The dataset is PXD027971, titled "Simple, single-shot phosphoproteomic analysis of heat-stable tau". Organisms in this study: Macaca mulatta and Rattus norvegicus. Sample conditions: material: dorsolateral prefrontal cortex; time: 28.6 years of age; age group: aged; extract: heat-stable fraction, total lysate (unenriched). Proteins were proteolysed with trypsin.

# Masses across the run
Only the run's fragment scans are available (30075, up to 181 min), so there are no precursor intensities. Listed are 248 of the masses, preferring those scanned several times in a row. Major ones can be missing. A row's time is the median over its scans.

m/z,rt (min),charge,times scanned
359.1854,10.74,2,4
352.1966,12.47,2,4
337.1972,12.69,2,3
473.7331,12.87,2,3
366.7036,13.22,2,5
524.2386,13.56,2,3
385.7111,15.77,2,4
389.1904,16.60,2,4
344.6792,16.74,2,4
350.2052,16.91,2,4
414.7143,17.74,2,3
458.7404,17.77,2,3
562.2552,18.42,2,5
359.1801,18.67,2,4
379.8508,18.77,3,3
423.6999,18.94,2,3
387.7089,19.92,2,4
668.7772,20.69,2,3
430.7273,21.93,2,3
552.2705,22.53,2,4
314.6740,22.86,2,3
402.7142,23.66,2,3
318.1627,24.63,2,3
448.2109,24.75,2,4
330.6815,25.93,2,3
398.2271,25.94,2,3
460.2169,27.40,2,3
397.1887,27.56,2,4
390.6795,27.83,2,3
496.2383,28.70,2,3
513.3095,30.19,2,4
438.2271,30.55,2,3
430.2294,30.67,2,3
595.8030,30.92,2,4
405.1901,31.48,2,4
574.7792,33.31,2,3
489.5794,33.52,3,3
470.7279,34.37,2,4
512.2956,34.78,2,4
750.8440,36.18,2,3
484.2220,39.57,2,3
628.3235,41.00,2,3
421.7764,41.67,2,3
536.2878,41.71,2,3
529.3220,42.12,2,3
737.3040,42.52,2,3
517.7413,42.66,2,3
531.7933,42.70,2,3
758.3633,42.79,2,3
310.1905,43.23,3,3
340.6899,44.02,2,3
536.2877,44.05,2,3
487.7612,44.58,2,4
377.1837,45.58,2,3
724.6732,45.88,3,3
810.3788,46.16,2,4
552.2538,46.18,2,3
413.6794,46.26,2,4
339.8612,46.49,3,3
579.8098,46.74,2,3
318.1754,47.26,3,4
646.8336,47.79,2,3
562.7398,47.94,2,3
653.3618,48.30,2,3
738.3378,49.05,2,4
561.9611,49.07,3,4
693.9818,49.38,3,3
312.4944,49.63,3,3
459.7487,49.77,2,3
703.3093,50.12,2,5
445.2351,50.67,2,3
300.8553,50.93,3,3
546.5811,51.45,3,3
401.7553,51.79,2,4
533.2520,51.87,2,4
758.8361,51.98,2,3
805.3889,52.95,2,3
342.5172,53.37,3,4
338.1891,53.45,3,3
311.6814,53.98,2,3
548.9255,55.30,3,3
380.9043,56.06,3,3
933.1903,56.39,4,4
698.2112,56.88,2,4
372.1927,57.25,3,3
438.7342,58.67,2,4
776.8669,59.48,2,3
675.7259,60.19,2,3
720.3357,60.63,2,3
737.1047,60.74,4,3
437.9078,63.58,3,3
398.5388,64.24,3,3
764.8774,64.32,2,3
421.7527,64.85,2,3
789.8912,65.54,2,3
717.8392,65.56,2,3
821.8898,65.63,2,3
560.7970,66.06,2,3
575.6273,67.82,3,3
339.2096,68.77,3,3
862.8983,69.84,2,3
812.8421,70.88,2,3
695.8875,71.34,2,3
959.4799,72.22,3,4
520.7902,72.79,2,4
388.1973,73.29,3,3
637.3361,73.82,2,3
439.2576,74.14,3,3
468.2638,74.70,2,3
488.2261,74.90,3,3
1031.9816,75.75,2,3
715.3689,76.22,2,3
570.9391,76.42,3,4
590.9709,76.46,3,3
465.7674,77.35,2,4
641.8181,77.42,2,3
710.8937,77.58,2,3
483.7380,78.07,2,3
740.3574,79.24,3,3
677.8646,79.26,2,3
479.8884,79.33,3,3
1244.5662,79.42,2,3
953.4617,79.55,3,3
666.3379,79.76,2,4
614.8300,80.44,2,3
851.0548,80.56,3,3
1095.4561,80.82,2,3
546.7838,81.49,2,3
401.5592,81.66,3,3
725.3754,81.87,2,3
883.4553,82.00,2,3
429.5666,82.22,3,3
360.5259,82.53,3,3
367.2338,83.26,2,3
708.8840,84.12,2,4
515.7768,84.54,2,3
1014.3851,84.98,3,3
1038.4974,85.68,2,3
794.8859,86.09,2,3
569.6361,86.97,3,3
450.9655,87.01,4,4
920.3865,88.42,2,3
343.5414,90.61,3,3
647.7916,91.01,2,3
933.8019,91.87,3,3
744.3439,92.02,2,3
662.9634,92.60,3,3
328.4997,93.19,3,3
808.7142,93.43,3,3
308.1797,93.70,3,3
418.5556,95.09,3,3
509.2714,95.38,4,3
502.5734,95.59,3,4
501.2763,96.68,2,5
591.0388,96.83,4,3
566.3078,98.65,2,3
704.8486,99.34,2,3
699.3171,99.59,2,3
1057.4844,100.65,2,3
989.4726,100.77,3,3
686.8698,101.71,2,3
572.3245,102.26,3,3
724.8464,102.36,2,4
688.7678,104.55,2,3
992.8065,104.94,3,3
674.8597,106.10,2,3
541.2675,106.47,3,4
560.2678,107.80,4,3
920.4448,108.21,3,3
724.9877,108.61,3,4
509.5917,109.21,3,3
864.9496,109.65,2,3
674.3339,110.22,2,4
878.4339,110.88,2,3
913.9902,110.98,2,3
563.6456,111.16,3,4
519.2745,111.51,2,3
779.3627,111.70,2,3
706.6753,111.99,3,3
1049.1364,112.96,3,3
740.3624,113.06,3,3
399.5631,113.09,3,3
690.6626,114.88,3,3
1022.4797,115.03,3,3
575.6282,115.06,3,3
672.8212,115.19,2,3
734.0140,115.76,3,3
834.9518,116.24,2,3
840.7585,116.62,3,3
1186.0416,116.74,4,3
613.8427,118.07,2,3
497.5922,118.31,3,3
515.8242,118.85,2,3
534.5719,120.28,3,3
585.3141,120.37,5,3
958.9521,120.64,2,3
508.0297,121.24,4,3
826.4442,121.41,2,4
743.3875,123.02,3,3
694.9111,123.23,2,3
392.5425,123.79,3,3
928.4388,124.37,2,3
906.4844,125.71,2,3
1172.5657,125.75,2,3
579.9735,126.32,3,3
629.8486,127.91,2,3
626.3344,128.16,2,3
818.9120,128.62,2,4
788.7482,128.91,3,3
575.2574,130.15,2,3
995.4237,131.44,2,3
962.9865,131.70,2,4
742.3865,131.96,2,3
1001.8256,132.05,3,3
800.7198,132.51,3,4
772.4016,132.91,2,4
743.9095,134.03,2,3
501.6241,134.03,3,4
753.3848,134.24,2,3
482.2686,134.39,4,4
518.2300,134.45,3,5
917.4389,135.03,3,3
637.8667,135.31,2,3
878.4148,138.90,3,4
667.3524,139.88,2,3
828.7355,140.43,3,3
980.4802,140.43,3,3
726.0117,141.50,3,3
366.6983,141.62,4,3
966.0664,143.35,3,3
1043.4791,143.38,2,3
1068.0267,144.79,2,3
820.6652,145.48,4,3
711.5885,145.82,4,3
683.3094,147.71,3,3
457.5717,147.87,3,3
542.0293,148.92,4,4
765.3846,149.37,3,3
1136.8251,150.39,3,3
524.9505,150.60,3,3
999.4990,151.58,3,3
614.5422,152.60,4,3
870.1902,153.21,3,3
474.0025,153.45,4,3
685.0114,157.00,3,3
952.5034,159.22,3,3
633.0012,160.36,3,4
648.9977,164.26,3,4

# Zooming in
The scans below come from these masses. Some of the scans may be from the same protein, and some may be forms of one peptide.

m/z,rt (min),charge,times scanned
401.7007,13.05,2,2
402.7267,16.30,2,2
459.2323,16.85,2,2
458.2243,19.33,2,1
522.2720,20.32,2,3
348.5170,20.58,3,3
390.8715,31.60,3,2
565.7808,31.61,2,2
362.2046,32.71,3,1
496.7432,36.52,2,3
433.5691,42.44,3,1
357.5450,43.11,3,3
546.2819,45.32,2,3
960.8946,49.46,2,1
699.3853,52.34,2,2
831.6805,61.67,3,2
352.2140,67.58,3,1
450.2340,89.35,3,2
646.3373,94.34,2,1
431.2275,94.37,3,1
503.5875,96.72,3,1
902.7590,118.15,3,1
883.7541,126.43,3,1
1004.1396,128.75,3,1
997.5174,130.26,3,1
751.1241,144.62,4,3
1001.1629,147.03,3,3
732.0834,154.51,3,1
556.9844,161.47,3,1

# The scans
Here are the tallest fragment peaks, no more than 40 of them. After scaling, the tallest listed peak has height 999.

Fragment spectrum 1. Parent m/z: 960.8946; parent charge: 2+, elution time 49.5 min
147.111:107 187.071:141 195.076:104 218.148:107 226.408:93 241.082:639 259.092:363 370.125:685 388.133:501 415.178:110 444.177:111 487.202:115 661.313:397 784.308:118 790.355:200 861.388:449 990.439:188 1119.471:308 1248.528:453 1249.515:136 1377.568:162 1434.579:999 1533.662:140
Rank 1: EEEVGEEEEAEGGEEAAK (0.99)
From: a variant or close relative of Neurofilament heavy polypeptide (NEFH, A0A5F7ZGF5)
Peak identities:
147.111  y1
187.071  internal GE
218.148  y2
241.082  b2-H2O
259.092  b2
370.125  b3-H2O
388.133  b3
415.178  internal EEVG
487.202  b4
661.313  y7
784.308  b7-H2O
790.355  y8
861.388  y9
990.439  y10
1119.471  y11
1248.528  y12
1377.568  y13
1434.579  y14
1533.662  y15

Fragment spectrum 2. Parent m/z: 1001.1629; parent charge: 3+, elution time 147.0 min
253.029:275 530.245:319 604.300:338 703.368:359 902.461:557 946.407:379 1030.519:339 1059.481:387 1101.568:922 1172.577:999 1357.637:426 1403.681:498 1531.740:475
Rank 1: HHQEEVGELLGQIQGSSAAQAQVQAETR (0.90)
From: Neurofilament heavy polypeptide (NEFH, A0A5F7ZGF5)
Peak identities:
530.245  b9++
604.300  y5
703.368  y6
902.461  y8
946.407  b8
1030.519  y9
1059.481  b9
1101.568  y10
1172.577  b10
1357.637  b12
1403.681  y14
1531.740  y15

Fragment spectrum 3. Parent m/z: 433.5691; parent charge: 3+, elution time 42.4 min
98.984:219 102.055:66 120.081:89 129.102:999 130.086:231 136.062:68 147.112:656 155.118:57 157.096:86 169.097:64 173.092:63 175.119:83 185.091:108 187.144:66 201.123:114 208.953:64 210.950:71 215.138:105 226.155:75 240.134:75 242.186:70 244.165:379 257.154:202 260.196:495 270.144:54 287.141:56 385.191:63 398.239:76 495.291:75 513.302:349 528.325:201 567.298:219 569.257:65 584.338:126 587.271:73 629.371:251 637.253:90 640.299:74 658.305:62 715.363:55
Rank 1: KAEEEKAPATPK (0.90)
From: Neurofilament heavy polypeptide (NEFH, A0A5F7ZGF5)
Peak identities:
102.055  immonium E
129.102  y1-H2O
130.086  y1-NH3
147.112  y1
226.155  y2-H2O
240.134  internal APA
244.165  y2
257.154  y5++
270.144  internal PAT
385.191  b7-NH3++
398.239  y4-H2O
495.291  y5-H2O
513.302  y5
569.257  b5-H2O
584.338  y6
587.271  b5
715.363  b6

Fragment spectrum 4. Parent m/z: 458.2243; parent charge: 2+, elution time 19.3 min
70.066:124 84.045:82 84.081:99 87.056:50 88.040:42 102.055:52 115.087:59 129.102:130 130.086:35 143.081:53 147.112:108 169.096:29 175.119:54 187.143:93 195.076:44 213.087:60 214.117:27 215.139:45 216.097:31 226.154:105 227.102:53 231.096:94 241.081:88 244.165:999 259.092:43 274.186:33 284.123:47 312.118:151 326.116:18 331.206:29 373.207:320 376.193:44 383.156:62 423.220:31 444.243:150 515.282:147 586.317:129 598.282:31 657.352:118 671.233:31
Rank 1: EEAAAAPEK (0.95); or EEAAAAEPK (0.05)
From: Neurofilament heavy polypeptide (NEFH, A0A5F7ZGF5)
Peak identities, assuming the first:
70.066  immonium P
84.045  immonium E-H2O
84.081  immonium K-NH3
102.055  a1
115.087  internal AA-CO
129.102  y1-H2O
130.086  y1-NH3
143.081  internal AA
147.112  y1
169.096  internal AP
214.117  internal AAA
227.102  internal PE
231.096  a2
241.081  b2-H2O
259.092  b2
312.118  b3-H2O
373.207  y3
383.156  b4-H2O
444.243  y4
515.282  y5
586.317  y6
657.352  y7

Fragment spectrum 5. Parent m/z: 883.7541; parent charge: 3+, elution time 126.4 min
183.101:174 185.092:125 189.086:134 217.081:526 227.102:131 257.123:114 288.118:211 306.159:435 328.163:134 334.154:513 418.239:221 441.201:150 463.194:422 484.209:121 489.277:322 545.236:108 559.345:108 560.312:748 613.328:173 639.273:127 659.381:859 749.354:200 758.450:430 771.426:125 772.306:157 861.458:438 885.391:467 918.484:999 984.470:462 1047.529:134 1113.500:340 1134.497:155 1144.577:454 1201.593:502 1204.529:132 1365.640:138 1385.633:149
Rank 1: GAGAASSTDSLDTLSNGPEGCVVAAATAR (0.90)
From: Neurofilament heavy polypeptide (NEFH, A0A5F7ZGF5)
Peak identities:
189.086  internal ST
217.081  internal TD
227.102  internal PE
257.123  b4
328.163  b5
418.239  y4
484.209  b7-H2O
489.277  y5
560.312  y6
659.381  y7
758.450  y8
861.458  y9
918.484  y10
1047.529  y11
1134.497  b13
1144.577  y12
1201.593  y13
1385.633  y15-NH3

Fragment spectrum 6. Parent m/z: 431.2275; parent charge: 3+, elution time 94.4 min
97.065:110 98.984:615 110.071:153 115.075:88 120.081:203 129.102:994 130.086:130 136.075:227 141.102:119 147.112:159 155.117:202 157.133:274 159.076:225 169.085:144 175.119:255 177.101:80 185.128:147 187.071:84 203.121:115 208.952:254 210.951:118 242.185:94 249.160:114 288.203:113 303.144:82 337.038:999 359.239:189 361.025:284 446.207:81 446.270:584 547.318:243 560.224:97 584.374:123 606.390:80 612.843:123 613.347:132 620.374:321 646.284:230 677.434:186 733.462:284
Rank 1: DALKCDVTSALR (0.99)
From: Neurofilament heavy polypeptide (NEFH, A0A5F7ZGF5)
Peak identities:
159.076  a2
175.119  y1
187.071  b2
288.203  y2
359.239  y3
446.207  internal KCDV
446.270  y4
547.318  y5
646.284  b6

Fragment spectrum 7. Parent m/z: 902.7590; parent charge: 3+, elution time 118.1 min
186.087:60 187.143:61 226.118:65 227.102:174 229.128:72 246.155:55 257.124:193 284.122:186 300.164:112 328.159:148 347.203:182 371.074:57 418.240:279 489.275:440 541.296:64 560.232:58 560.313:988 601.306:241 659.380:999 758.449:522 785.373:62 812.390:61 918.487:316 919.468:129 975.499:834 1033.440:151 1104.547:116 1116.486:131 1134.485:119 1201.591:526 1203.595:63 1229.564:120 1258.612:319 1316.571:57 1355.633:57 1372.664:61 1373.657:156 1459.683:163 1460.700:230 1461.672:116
Compared with scan 5, this peptide measures about 57.01 Da heavier. Recurring here: that scan's b4, b5, b13, y4, y5, y6, y7 and y8. Moved by the same mass: that scan's y9 to 918.487, y10 to 975.499, y11 to 1104.547, y12 to 1201.591, y13 to 1258.612.
Rank 1: GAGAASSTDSLDTLSNGPEGC[Carbamidomethyl]VVAAATAR (0.99)
From: Neurofilament heavy polypeptide (NEFH, A0A5F7ZGF5)
Peak identities:
186.087  b3
227.102  internal PE
229.128  y2-NH3
246.155  y2
257.124  b4
284.122  internal GPE
300.164  a5
328.159  b5
347.203  y3
418.240  y4
489.275  y5
560.313  y6
601.306  y12++
659.380  y7
758.449  y8
918.487  y9
975.499  y10
1033.440  b12
1104.547  y11
1116.486  b13-H2O
1134.485  b13
1201.591  y12
1229.564  b14-H2O
1258.612  y13
1355.633  y14-NH3
1372.664  y14
1459.683  y15

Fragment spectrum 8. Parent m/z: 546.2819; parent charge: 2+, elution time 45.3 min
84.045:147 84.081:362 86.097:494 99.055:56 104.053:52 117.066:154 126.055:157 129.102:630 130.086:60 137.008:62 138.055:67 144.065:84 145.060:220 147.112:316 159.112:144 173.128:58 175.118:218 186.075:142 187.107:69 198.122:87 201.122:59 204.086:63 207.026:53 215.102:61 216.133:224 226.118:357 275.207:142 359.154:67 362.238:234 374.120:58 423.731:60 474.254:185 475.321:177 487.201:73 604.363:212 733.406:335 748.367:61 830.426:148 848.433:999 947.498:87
Rank 1: GSVDEELSKK (0.99)
From: Protein phosphatase 1 regulatory inhibitor subunit 2 (PPP1R2, F6T1H7)
Peak identities:
84.045  immonium E-H2O
84.081  immonium K-NH3
86.097  immonium L/I
117.066  a2
129.102  y1-H2O
130.086  y1-NH3
145.060  b2
147.112  y1
159.112  internal SV-CO
173.128  internal LS-CO
187.107  internal SV
201.122  internal LS
215.102  internal VD
216.133  a3
226.118  b3-H2O
275.207  y2
359.154  b4
362.238  y3
374.120  internal DEE
474.254  y8++
475.321  y4
487.201  internal DEEL
604.363  y5
733.406  y6
830.426  y7-H2O
848.433  y7
947.498  y8

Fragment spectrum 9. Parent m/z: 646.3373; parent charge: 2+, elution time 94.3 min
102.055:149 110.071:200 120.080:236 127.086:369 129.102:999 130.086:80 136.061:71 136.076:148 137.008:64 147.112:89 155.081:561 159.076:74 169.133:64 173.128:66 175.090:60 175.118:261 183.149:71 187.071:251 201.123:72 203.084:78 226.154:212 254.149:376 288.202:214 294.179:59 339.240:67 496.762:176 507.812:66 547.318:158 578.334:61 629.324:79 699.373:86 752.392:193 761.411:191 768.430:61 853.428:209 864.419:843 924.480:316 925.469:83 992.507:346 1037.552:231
The same neutral mass as scan 6, in a different charge state and at about the same time. The peaks in common include that scan's b2, y1, y2 and y5.
Rank 1: DALKCDVTSALR (0.99)
From: Neurofilament heavy polypeptide (NEFH, A0A5F7ZGF5)
Peak identities:
159.076  a2
175.118  y1
187.071  b2
288.202  y2
496.762  y9++
547.318  y5
761.411  y7
864.419  y8
992.507  y9

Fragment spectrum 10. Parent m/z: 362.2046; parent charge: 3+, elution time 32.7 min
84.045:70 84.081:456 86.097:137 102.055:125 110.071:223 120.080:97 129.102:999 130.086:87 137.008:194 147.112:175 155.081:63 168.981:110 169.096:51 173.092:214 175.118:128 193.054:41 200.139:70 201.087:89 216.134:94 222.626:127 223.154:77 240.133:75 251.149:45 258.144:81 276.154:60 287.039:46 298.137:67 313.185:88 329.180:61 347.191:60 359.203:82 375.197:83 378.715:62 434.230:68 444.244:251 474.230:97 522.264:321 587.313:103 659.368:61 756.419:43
Rank 1: AKEPSKPAEK (0.99)
From: Neurofilament heavy polypeptide (NEFH, A0A5F7ZGF5)
Peak identities:
84.045  immonium E-H2O
84.081  immonium K-NH3
102.055  immonium E
129.102  y1-H2O
130.086  y1-NH3
147.112  y1
200.139  b2
222.626  y4++
258.144  y2-H2O
276.154  y2
298.137  internal PAE
313.185  internal PSK
329.180  b3
347.191  y3
378.715  y7++
434.230  y8-H2O++
444.244  y4
659.368  y6
756.419  y7

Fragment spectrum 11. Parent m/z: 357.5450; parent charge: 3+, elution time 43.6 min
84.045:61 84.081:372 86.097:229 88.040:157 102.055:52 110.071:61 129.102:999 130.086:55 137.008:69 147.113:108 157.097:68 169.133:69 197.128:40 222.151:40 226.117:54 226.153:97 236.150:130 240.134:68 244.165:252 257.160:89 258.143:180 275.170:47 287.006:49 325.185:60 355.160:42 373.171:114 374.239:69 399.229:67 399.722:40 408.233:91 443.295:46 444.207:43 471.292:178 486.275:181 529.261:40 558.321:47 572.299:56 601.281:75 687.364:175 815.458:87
Rank 1: VGVKEDAKPK (0.99)
From: Neurofilament heavy polypeptide (NEFH, A0A5F7ZGF5)
Peak identities:
84.045  immonium E-H2O
84.081  immonium K-NH3
88.040  immonium D
102.055  immonium E
129.102  a2
130.086  y1-NH3
147.113  y1
157.097  b2
222.151  y4++
226.153  y2-H2O
240.134  internal KE-H2O
244.165  y2
258.143  internal KE
355.160  internal KED-H2O
373.171  internal KED
399.229  y7-H2O++
399.722  y7-NH3++
408.233  y7++
443.295  y4
444.207  internal KEDA
486.275  y9++
558.321  y5
687.364  y6
815.458  y7

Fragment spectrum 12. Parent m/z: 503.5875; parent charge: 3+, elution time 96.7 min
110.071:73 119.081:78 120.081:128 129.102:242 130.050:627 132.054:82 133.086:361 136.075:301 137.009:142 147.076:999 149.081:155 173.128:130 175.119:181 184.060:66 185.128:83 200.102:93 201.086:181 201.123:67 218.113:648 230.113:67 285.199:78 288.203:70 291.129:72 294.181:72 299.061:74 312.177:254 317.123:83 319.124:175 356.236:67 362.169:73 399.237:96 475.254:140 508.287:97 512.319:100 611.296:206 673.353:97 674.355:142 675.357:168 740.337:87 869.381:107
Rank 1: KAQALQEECGYLR (0.99)
From: Neurofilament heavy polypeptide (NEFH, A0A5F7ZGF5)
Peak identities:
136.075  immonium Y
175.119  y1
288.203  y2
312.177  b6-NH3++
399.237  b4
508.287  y4
512.319  b5
611.296  y5
740.337  y6
869.381  y7

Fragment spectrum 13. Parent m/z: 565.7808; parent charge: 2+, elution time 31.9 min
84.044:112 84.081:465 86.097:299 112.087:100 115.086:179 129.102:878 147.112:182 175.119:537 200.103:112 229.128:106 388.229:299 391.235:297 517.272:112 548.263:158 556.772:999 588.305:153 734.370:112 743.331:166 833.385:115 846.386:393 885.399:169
Rank 1: QREEAEAAAR (0.99)
From: Neurofilament heavy polypeptide (NEFH, A0A5F7ZGF5)
Peak identities:
84.044  immonium E-H2O
112.087  immonium R-NH3
175.119  y1
229.128  y2-NH3
388.229  y4
517.272  y5
556.772  precursor-H2O++
588.305  y6
743.331  b6
846.386  y8
885.399  b8

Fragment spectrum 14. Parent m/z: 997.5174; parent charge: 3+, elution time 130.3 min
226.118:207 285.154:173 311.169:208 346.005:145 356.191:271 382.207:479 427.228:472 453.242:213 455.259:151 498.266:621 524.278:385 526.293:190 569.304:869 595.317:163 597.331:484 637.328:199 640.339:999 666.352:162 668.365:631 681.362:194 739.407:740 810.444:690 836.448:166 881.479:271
Rank 1: AAAAAAAAAVAAAAAPAAAATTATPATPAATAATAAQ (0.90)
From: Signal recognition particle 14 kDa protein (SRP14, A0A5F8AM26)
Peak identities:
285.154  b4
311.169  internal AAAP
356.191  b5
382.207  internal PAAAA
427.228  b6
498.266  b7
569.304  b8
640.339  b9
739.407  b10
810.444  b11
881.479  b12

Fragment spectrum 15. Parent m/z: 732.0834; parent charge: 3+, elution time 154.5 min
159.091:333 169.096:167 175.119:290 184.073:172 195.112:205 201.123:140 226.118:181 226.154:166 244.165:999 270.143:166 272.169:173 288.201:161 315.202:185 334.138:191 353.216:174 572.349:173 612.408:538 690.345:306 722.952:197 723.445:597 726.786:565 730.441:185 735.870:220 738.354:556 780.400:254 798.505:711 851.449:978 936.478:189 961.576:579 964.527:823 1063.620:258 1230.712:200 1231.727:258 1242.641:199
Rank 1: IAPSHTMILPATYSVALLAPK (0.90)
From: Biorientation of chromosomes in cell division 1 like 1 (BOD1L1, A0A1D5QXB9)
Peak identities:
169.096  internal AP
226.154  y2-H2O
244.165  y2
270.143  internal PAT
315.202  y3
612.408  y6
738.354  b7
798.505  y8
851.449  b8
961.576  y9
964.527  b9
1230.712  y12

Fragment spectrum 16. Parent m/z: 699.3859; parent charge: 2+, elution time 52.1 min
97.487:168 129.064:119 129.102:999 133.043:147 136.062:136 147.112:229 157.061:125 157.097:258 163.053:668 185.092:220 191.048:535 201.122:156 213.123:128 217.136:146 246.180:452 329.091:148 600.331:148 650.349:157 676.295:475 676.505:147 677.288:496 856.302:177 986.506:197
Rank 1: SPVKEEKPQEVK (0.90)
From: Neurofilament heavy polypeptide (NEFH, A0A5F7ZGF5)
Peak identities:
129.102  y1-H2O
147.112  y1
157.097  a2
185.092  b2
246.180  y2
600.331  y5
986.506  y8

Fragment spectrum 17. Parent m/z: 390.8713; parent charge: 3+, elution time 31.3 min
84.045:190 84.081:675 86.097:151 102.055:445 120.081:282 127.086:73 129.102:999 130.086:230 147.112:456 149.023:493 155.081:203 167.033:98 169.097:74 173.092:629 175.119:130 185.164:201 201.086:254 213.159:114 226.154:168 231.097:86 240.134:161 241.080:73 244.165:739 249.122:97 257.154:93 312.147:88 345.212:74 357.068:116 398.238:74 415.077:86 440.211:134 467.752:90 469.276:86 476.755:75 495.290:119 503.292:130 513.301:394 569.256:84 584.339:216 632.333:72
Relative to scan 3, this peptide measures about 128.09 Da lighter. The peaks in common include that scan's y1, y2, y5, y5++ and y6.
Rank 1: AEEEKAPATPK (0.99)
From: Neurofilament heavy polypeptide (NEFH, A0A5F7ZGF5)
Peak identities:
84.045  immonium E-H2O
84.081  immonium K-NH3
102.055  immonium E
129.102  y1-H2O
130.086  y1-NH3
147.112  y1
173.092  a2
201.086  b2
226.154  y2-H2O
240.134  internal APA
244.165  y2
257.154  y5++
345.212  y3
398.238  y4-H2O
476.755  y9-H2O++
495.290  y5-H2O
513.301  y5
569.256  b5-H2O
584.339  y6

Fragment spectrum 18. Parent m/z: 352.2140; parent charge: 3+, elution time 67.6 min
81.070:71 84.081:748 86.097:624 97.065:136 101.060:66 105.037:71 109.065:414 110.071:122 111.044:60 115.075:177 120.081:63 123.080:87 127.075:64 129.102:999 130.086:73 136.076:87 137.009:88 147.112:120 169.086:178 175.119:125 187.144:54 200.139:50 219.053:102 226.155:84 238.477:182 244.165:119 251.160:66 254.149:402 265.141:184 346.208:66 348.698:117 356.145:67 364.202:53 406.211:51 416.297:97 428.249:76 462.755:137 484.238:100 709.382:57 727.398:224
Rank 1: AKKPEEKPK (0.90)
From: Neurofilament heavy polypeptide (NEFH, A0A5F7ZGF5)
Peak identities:
84.081  immonium K-NH3
129.102  y1-H2O
130.086  y1-NH3
147.112  y1
200.139  b2
226.155  y2-H2O
244.165  y2
346.208  precursor-H2O+++
364.202  y6++
428.249  y7++
709.382  y6-H2O
727.398  y6

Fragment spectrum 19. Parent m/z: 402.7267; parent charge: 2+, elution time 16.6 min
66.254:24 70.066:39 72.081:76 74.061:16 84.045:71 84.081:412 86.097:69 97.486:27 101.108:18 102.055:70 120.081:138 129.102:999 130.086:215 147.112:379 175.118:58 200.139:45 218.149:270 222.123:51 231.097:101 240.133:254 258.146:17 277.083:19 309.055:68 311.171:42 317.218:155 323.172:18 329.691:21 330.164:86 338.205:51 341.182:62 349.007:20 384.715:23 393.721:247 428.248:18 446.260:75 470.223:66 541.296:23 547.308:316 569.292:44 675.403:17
Rank 1: EKTEVAK (0.99)
From: Neurofilament heavy polypeptide (NEFH, A0A5F7ZGF5)
Peak identities:
72.081  immonium V
74.061  immonium T
84.045  immonium E-H2O
84.081  immonium K-NH3
101.108  immonium K
102.055  a1
129.102  y1-H2O
130.086  y1-NH3
147.112  y1
200.139  y2-H2O
218.149  y2
231.097  internal TE
240.133  b2-H2O
258.146  b2
317.218  y3
329.691  y6-NH3++
330.164  internal TEV
338.205  y6++
341.182  b3-H2O
393.721  precursor-H2O++
428.248  y4-H2O
446.260  y4
470.223  b4-H2O
547.308  y5
569.292  b5-H2O
675.403  y6

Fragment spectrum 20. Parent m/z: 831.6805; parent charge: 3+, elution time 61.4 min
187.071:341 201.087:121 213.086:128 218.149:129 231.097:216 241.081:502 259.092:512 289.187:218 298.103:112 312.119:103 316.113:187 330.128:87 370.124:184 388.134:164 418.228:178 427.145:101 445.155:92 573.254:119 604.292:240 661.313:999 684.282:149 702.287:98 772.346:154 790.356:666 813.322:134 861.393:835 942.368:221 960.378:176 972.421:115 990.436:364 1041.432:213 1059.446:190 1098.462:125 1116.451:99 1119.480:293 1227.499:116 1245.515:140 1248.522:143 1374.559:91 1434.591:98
Relative to scan 1, the neutral mass is about 572.25 Da heavier. Recurring here: scan 1's y2, y7, y8, y9, y10, y11, y12 and y14. Shifted by that mass: that scan's b4 to 1059.446 (b9 here).
Rank 1: EEEGKEEEVGEEEEAEGGEEAAK (0.99)
From: a variant or close relative of Neurofilament heavy polypeptide (NEFH, A0A5F7ZGF5)
Peak identities:
187.071  internal EG
201.087  internal EA
218.149  y2
231.097  a2
241.081  b2-H2O
259.092  b2
289.187  y3
298.103  internal EEG-H2O
312.119  internal EEA-H2O
316.113  internal EEG
330.128  internal EEA
370.124  b3-H2O
388.134  b3
418.228  y4
427.145  b4-H2O
445.155  b4
573.254  b5
604.292  y6
661.313  y7
684.282  b6-H2O
702.287  b6
772.346  y8-H2O
790.356  y8
813.322  b7-H2O
861.393  y9
942.368  b8-H2O
960.378  b8
972.421  y10-H2O
990.436  y10
1041.432  b9-H2O
1059.446  b9
1098.462  b10-H2O
1119.480  y11
1227.499  b11-H2O
1245.515  b11
1248.522  y12
1374.559  b12
1434.591  y14

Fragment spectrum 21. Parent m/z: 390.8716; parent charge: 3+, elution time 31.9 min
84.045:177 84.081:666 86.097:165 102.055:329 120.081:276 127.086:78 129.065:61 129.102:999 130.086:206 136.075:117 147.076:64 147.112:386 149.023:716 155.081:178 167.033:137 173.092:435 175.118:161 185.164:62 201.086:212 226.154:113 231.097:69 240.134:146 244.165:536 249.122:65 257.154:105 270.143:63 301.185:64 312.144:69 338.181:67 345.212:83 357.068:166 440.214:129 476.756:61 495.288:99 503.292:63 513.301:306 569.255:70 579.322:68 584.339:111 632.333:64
Same precursor as scan 17. The peaks in common include that scan's b2, y1, y2, y3, y5, y5++ and y6.
Rank 1: AEEEKAPATPK (0.99)
From: Neurofilament heavy polypeptide (NEFH, A0A5F7ZGF5)
Peak identities:
84.045  immonium E-H2O
84.081  immonium K-NH3
102.055  immonium E
129.102  y1-H2O
130.086  y1-NH3
147.112  y1
173.092  a2
201.086  b2
226.154  y2-H2O
240.134  internal APA
244.165  y2
257.154  y5++
270.143  internal PAT
345.212  y3
476.756  y9-H2O++
495.288  y5-H2O
513.301  y5
569.255  b5-H2O
584.339  y6

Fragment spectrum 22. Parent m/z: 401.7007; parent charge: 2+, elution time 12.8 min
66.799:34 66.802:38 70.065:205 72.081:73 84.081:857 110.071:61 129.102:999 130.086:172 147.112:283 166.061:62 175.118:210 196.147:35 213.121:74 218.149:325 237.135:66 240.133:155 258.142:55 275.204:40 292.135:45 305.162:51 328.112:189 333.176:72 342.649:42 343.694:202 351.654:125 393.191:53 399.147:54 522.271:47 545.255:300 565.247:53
Rank 1: KEPDDAK (0.99)
From: Neurofilament heavy polypeptide (NEFH, A0A5F7ZGF5)
Peak identities:
70.065  immonium P
84.081  immonium K-NH3
129.102  y1-H2O
130.086  y1-NH3
147.112  y1
218.149  y2
240.133  b2-H2O
258.142  b2
328.112  internal PDD
333.176  y3
393.191  precursor-NH3++
399.147  internal PDDA
545.255  y5

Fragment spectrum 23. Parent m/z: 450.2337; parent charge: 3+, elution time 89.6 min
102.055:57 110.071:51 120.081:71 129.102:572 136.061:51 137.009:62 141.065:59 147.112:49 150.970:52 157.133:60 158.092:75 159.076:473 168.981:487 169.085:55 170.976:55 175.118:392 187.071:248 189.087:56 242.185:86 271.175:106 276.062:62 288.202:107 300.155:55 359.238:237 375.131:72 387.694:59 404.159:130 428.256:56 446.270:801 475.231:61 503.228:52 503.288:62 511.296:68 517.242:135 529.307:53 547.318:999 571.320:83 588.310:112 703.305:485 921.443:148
Relative to scan 6, this peptide measures about 57.02 Da heavier. Recurring here: scan 6's b2, y1, y2, y3, y4 and y5. Moved by the same mass: scan 6's b6 to 703.305.
Rank 1: DALKC[Carbamidomethyl]DVTSALR (0.99)
From: Neurofilament heavy polypeptide (NEFH, A0A5F7ZGF5)
Peak identities:
158.092  y1-NH3
159.076  a2
175.118  y1
187.071  b2
189.087  internal TS
242.185  internal LK
271.175  y2-NH3
276.062  internal C[Carbamidomethyl]D
288.202  y2
300.155  b3
359.238  y3
375.131  internal C[Carbamidomethyl]DV
404.159  internal KC[Carbamidomethyl]D
446.270  y4
503.228  internal KC[Carbamidomethyl]DV
517.242  internal LKC[Carbamidomethyl]D
529.307  y5-H2O
547.318  y5
703.305  b6
921.443  y8

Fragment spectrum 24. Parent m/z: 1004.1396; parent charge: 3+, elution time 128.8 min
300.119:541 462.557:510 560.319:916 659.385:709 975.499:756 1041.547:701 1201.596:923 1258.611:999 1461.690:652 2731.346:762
Against scan 7, the neutral mass is about 304.14 Da heavier. Recurring here: scan 7's y6, y7, y10, y12 and y13.
Rank 1: FRGAGAASSTDSLDTLSN[Deamidated]GPEGC[Carbamidomethyl]VVAAATAR (0.60)
From: Neurofilament heavy polypeptide (NEFH, A0A5F7ZGF5), if the peptide is right
Peak identities:
560.319  y6
659.385  y7
975.499  y10
1201.596  y12
1258.611  y13

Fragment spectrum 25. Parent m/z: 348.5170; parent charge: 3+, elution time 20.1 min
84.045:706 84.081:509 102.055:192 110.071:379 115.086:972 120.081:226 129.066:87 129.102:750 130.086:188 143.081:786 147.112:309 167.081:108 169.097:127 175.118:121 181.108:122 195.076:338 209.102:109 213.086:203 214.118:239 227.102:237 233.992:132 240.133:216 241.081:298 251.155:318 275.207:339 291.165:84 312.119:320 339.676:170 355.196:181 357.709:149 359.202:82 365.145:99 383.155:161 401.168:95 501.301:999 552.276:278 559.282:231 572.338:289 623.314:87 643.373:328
Relative to scan 4, this peptide measures about 128.10 Da heavier. Shared peaks include scan 4's y1. Shifted by that mass: scan 4's y3 to 501.301 (y4 here), y4 to 572.338 (y5 here), y5 to 643.373 (y6 here).
Rank 1: EEAAAAPEKK (0.99)
From: Neurofilament heavy polypeptide (NEFH, A0A5F7ZGF5)
Peak identities:
84.045  immonium E-H2O
84.081  immonium K-NH3
102.055  a1
129.102  y1-H2O
130.086  y1-NH3
147.112  y1
214.118  internal AAA
240.133  internal AAP
241.081  b2-H2O
251.155  y4++
275.207  y2
312.119  b3-H2O
355.196  internal PEK
357.709  y7++
383.155  b4-H2O
401.168  b4
501.301  y4
572.338  y5
643.373  y6

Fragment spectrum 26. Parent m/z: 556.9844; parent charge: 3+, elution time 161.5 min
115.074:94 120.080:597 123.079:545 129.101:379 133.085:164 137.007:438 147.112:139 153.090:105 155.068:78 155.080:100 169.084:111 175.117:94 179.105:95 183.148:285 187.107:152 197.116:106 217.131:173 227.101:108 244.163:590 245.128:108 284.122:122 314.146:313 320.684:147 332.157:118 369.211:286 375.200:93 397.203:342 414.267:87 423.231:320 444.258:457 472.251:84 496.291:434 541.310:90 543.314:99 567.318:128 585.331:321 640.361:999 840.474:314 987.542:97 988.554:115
Rank 1: IGFGPIPFSLPEGLPK (0.99)
From: Neurofilament heavy polypeptide (NEFH, A0A5F7ZGF5)
Peak identities:
120.080  immonium F
129.101  y1-H2O
147.112  y1
244.163  y2
284.122  internal PEG
314.146  internal PFS-H2O
320.684  y6++
332.157  internal PFS
375.200  b4
397.203  internal LPEG
414.267  y4
444.258  a5
472.251  b5
543.314  y5
567.318  b6-H2O
585.331  b6
640.361  y6
840.474  y8
987.542  y9

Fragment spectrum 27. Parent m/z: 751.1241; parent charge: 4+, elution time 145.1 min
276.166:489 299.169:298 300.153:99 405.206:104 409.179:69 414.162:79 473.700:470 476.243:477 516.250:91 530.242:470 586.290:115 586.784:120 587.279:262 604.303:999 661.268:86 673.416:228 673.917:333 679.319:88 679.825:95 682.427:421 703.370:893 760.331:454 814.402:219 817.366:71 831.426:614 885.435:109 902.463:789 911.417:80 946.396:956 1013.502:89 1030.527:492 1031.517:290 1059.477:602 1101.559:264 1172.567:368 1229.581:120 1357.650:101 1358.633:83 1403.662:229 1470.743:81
The same neutral mass as scan 2, at another charge, but 2 min earlier. Recurring here: that scan's b10, b12, y5, y6, y8, y9, y10 and y14.
Rank 1: HHQEEVGELLGQIQGSSAAQAQVQAETR (0.99)
From: Neurofilament heavy polypeptide (NEFH, A0A5F7ZGF5)
Peak identities:
276.166  y2
299.169  internal LGQ
300.153  internal GEL
405.206  y3
409.179  b7++
473.700  b8++
476.243  y4
530.242  b9++
586.290  y5-H2O
586.784  b10++
587.279  y5-NH3
604.303  y5
661.268  b5
679.319  b12++
679.825  b12++ isotope
703.370  y6
760.331  b6
814.402  y7-NH3
831.426  y7
885.435  y8-NH3
902.463  y8
946.396  b8
1013.502  y9-NH3
1030.527  y9
1059.477  b9
1101.559  y10
1172.567  b10
1229.581  b11
1357.650  b12
1403.662  y14
1470.743  b13

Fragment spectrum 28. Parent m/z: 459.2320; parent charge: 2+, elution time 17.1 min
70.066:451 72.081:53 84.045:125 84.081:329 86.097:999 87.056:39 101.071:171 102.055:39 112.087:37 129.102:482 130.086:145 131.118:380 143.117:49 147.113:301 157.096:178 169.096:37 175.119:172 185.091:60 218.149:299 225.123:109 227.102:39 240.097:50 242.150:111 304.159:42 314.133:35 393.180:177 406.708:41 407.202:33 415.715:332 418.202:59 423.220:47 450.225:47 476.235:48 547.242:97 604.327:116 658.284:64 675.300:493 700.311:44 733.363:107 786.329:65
Rank 1: SPEKEEAK (0.99)
From: Neurofilament heavy polypeptide (NEFH, A0A5F7ZGF5)
Peak identities:
70.066  immonium P
84.045  immonium E-H2O
84.081  immonium K-NH3
102.055  immonium E
129.102  y1-H2O
130.086  y1-NH3
147.113  y1
157.096  a2
185.091  b2
218.149  y2
314.133  b3
406.708  y7-H2O++
407.202  y7-NH3++
415.715  y7++
450.225  precursor-H2O++
476.235  y4
604.327  y5
700.311  b6
733.363  y6

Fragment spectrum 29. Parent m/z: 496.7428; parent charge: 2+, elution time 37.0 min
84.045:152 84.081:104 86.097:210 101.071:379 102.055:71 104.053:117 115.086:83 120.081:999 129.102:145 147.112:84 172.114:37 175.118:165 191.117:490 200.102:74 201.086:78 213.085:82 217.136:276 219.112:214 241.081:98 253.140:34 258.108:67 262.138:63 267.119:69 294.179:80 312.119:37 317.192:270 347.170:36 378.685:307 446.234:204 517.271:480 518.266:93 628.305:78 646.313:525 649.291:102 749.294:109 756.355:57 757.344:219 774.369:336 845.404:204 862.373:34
Rank 1: FAQEAEAAR (0.99)
From: Neurofilament heavy polypeptide (NEFH, A0A5F7ZGF5)
Peak identities:
84.045  immonium E-H2O
101.071  immonium Q
102.055  immonium E
120.081  immonium F
175.118  y1
191.117  a2
200.102  internal AQ
201.086  internal EA
219.112  b2
258.108  internal QE
317.192  y3
347.170  b3
378.685  y7-H2O++
446.234  y4
517.271  y5
628.305  y6-H2O
646.313  y6
756.355  y7-H2O
757.344  y7-NH3
774.369  y7
845.404  y8

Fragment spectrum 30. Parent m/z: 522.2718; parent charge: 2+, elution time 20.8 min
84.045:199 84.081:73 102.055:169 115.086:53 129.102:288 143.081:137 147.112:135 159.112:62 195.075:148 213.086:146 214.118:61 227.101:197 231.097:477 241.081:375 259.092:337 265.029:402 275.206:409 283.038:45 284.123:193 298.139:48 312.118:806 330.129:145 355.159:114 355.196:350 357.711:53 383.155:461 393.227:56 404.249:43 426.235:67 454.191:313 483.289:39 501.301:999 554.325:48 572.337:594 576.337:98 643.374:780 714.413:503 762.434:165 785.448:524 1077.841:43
Same neutral mass as scan 25, in a different charge state. Shared peaks include that scan's y1, y2, y4, y5, y6 and y7++.
Rank 1: EEAAAAPEKK (0.99)
From: Neurofilament heavy polypeptide (NEFH, A0A5F7ZGF5)
Peak identities:
84.045  immonium E-H2O
84.081  immonium K-NH3
102.055  a1
115.086  internal AA-CO
129.102  y1-H2O
143.081  internal AA
147.112  y1
214.118  internal AAA
227.101  internal PE
231.097  a2
241.081  b2-H2O
259.092  b2
275.206  y2
298.139  internal APE
312.118  b3-H2O
330.129  b3
355.196  internal PEK
357.711  y7++
383.155  b4-H2O
393.227  y8++
404.249  y3
426.235  internal APEK
454.191  b5-H2O
483.289  y4-H2O
501.301  y4
554.325  y5-H2O
572.337  y5
643.374  y6
714.413  y7
785.448  y8

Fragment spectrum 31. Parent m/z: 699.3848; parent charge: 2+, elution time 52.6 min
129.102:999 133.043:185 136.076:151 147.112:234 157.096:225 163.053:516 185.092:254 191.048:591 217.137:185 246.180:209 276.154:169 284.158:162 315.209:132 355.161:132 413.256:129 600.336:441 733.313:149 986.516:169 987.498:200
The same precursor as scan 16. Recurring here: scan 16's b2, y1, y2, y5 and y8.
Rank 1: SPVKEEKPQEVK (0.99)
From: Neurofilament heavy polypeptide (NEFH, A0A5F7ZGF5)
Peak identities:
129.102  y1-H2O
147.112  y1
157.096  a2
185.092  b2
246.180  y2
284.158  b3
355.161  internal PQE
600.336  y5
986.516  y8

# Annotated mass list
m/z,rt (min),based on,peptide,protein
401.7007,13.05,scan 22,KEPDDAK,NEFH
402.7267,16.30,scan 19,EKTEVAK,NEFH
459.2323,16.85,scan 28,SPEKEEAK,NEFH
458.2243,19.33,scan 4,EEAAAAPEK,NEFH
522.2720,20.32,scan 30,EEAAAAPEKK,NEFH
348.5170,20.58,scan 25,EEAAAAPEKK,NEFH
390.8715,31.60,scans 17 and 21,AEEEKAPATPK,NEFH
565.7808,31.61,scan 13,QREEAEAAAR,NEFH
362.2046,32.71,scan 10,AKEPSKPAEK,NEFH
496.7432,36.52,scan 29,FAQEAEAAR,NEFH
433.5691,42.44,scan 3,KAEEEKAPATPK,NEFH
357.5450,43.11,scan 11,VGVKEDAKPK,NEFH
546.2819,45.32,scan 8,GSVDEELSKK,PPP1R2
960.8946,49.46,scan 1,EEEVGEEEEAEGGEEAAK,a variant or close relative of NEFH
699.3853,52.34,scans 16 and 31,SPVKEEKPQEVK,NEFH
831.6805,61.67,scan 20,EEEGKEEEVGEEEEAEGGEEAAK,a variant or close relative of NEFH
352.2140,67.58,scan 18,AKKPEEKPK,NEFH
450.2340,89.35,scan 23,DALKC[Carbamidomethyl]DVTSALR,NEFH
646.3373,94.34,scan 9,DALKCDVTSALR,NEFH
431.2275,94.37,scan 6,DALKCDVTSALR,NEFH
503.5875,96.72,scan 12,KAQALQEECGYLR,NEFH
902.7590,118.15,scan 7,GAGAASSTDSLDTLSNGPEGC[Carbamidomethyl]VVAAATAR,NEFH
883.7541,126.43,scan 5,GAGAASSTDSLDTLSNGPEGCVVAAATAR,NEFH
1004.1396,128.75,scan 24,FRGAGAASSTDSLDTLSN[Deamidated]GPEGC[Carbamidomethyl]VVAAATAR (uncertain),"NEFH, if the peptide is right"
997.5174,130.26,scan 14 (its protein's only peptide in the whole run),AAAAAAAAAVAAAAAPAAAATTATPATPAATAATAAQ,SRP14 (rests on one peptide)
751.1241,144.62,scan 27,HHQEEVGELLGQIQGSSAAQAQVQAETR,NEFH
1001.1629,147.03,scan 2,HHQEEVGELLGQIQGSSAAQAQVQAETR,NEFH
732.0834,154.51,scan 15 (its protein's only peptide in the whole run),IAPSHTMILPATYSVALLAPK,BOD1L1 (rests on one peptide)
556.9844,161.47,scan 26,IGFGPIPFSLPEGLPK,NEFH

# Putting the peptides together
- Scans 1, 2, 3, 4, 5, 6, 7, 9, 10, 11, 12, 13, 16, 17, 18, 19, 20, 21, 22, 23, 25, 26, 27, 28, 29, 30 and 31: 20 peptides of Neurofilament heavy polypeptide (NEFH, A0A5F7ZGF5) or of its close relatives. Scan 24 may belong here too.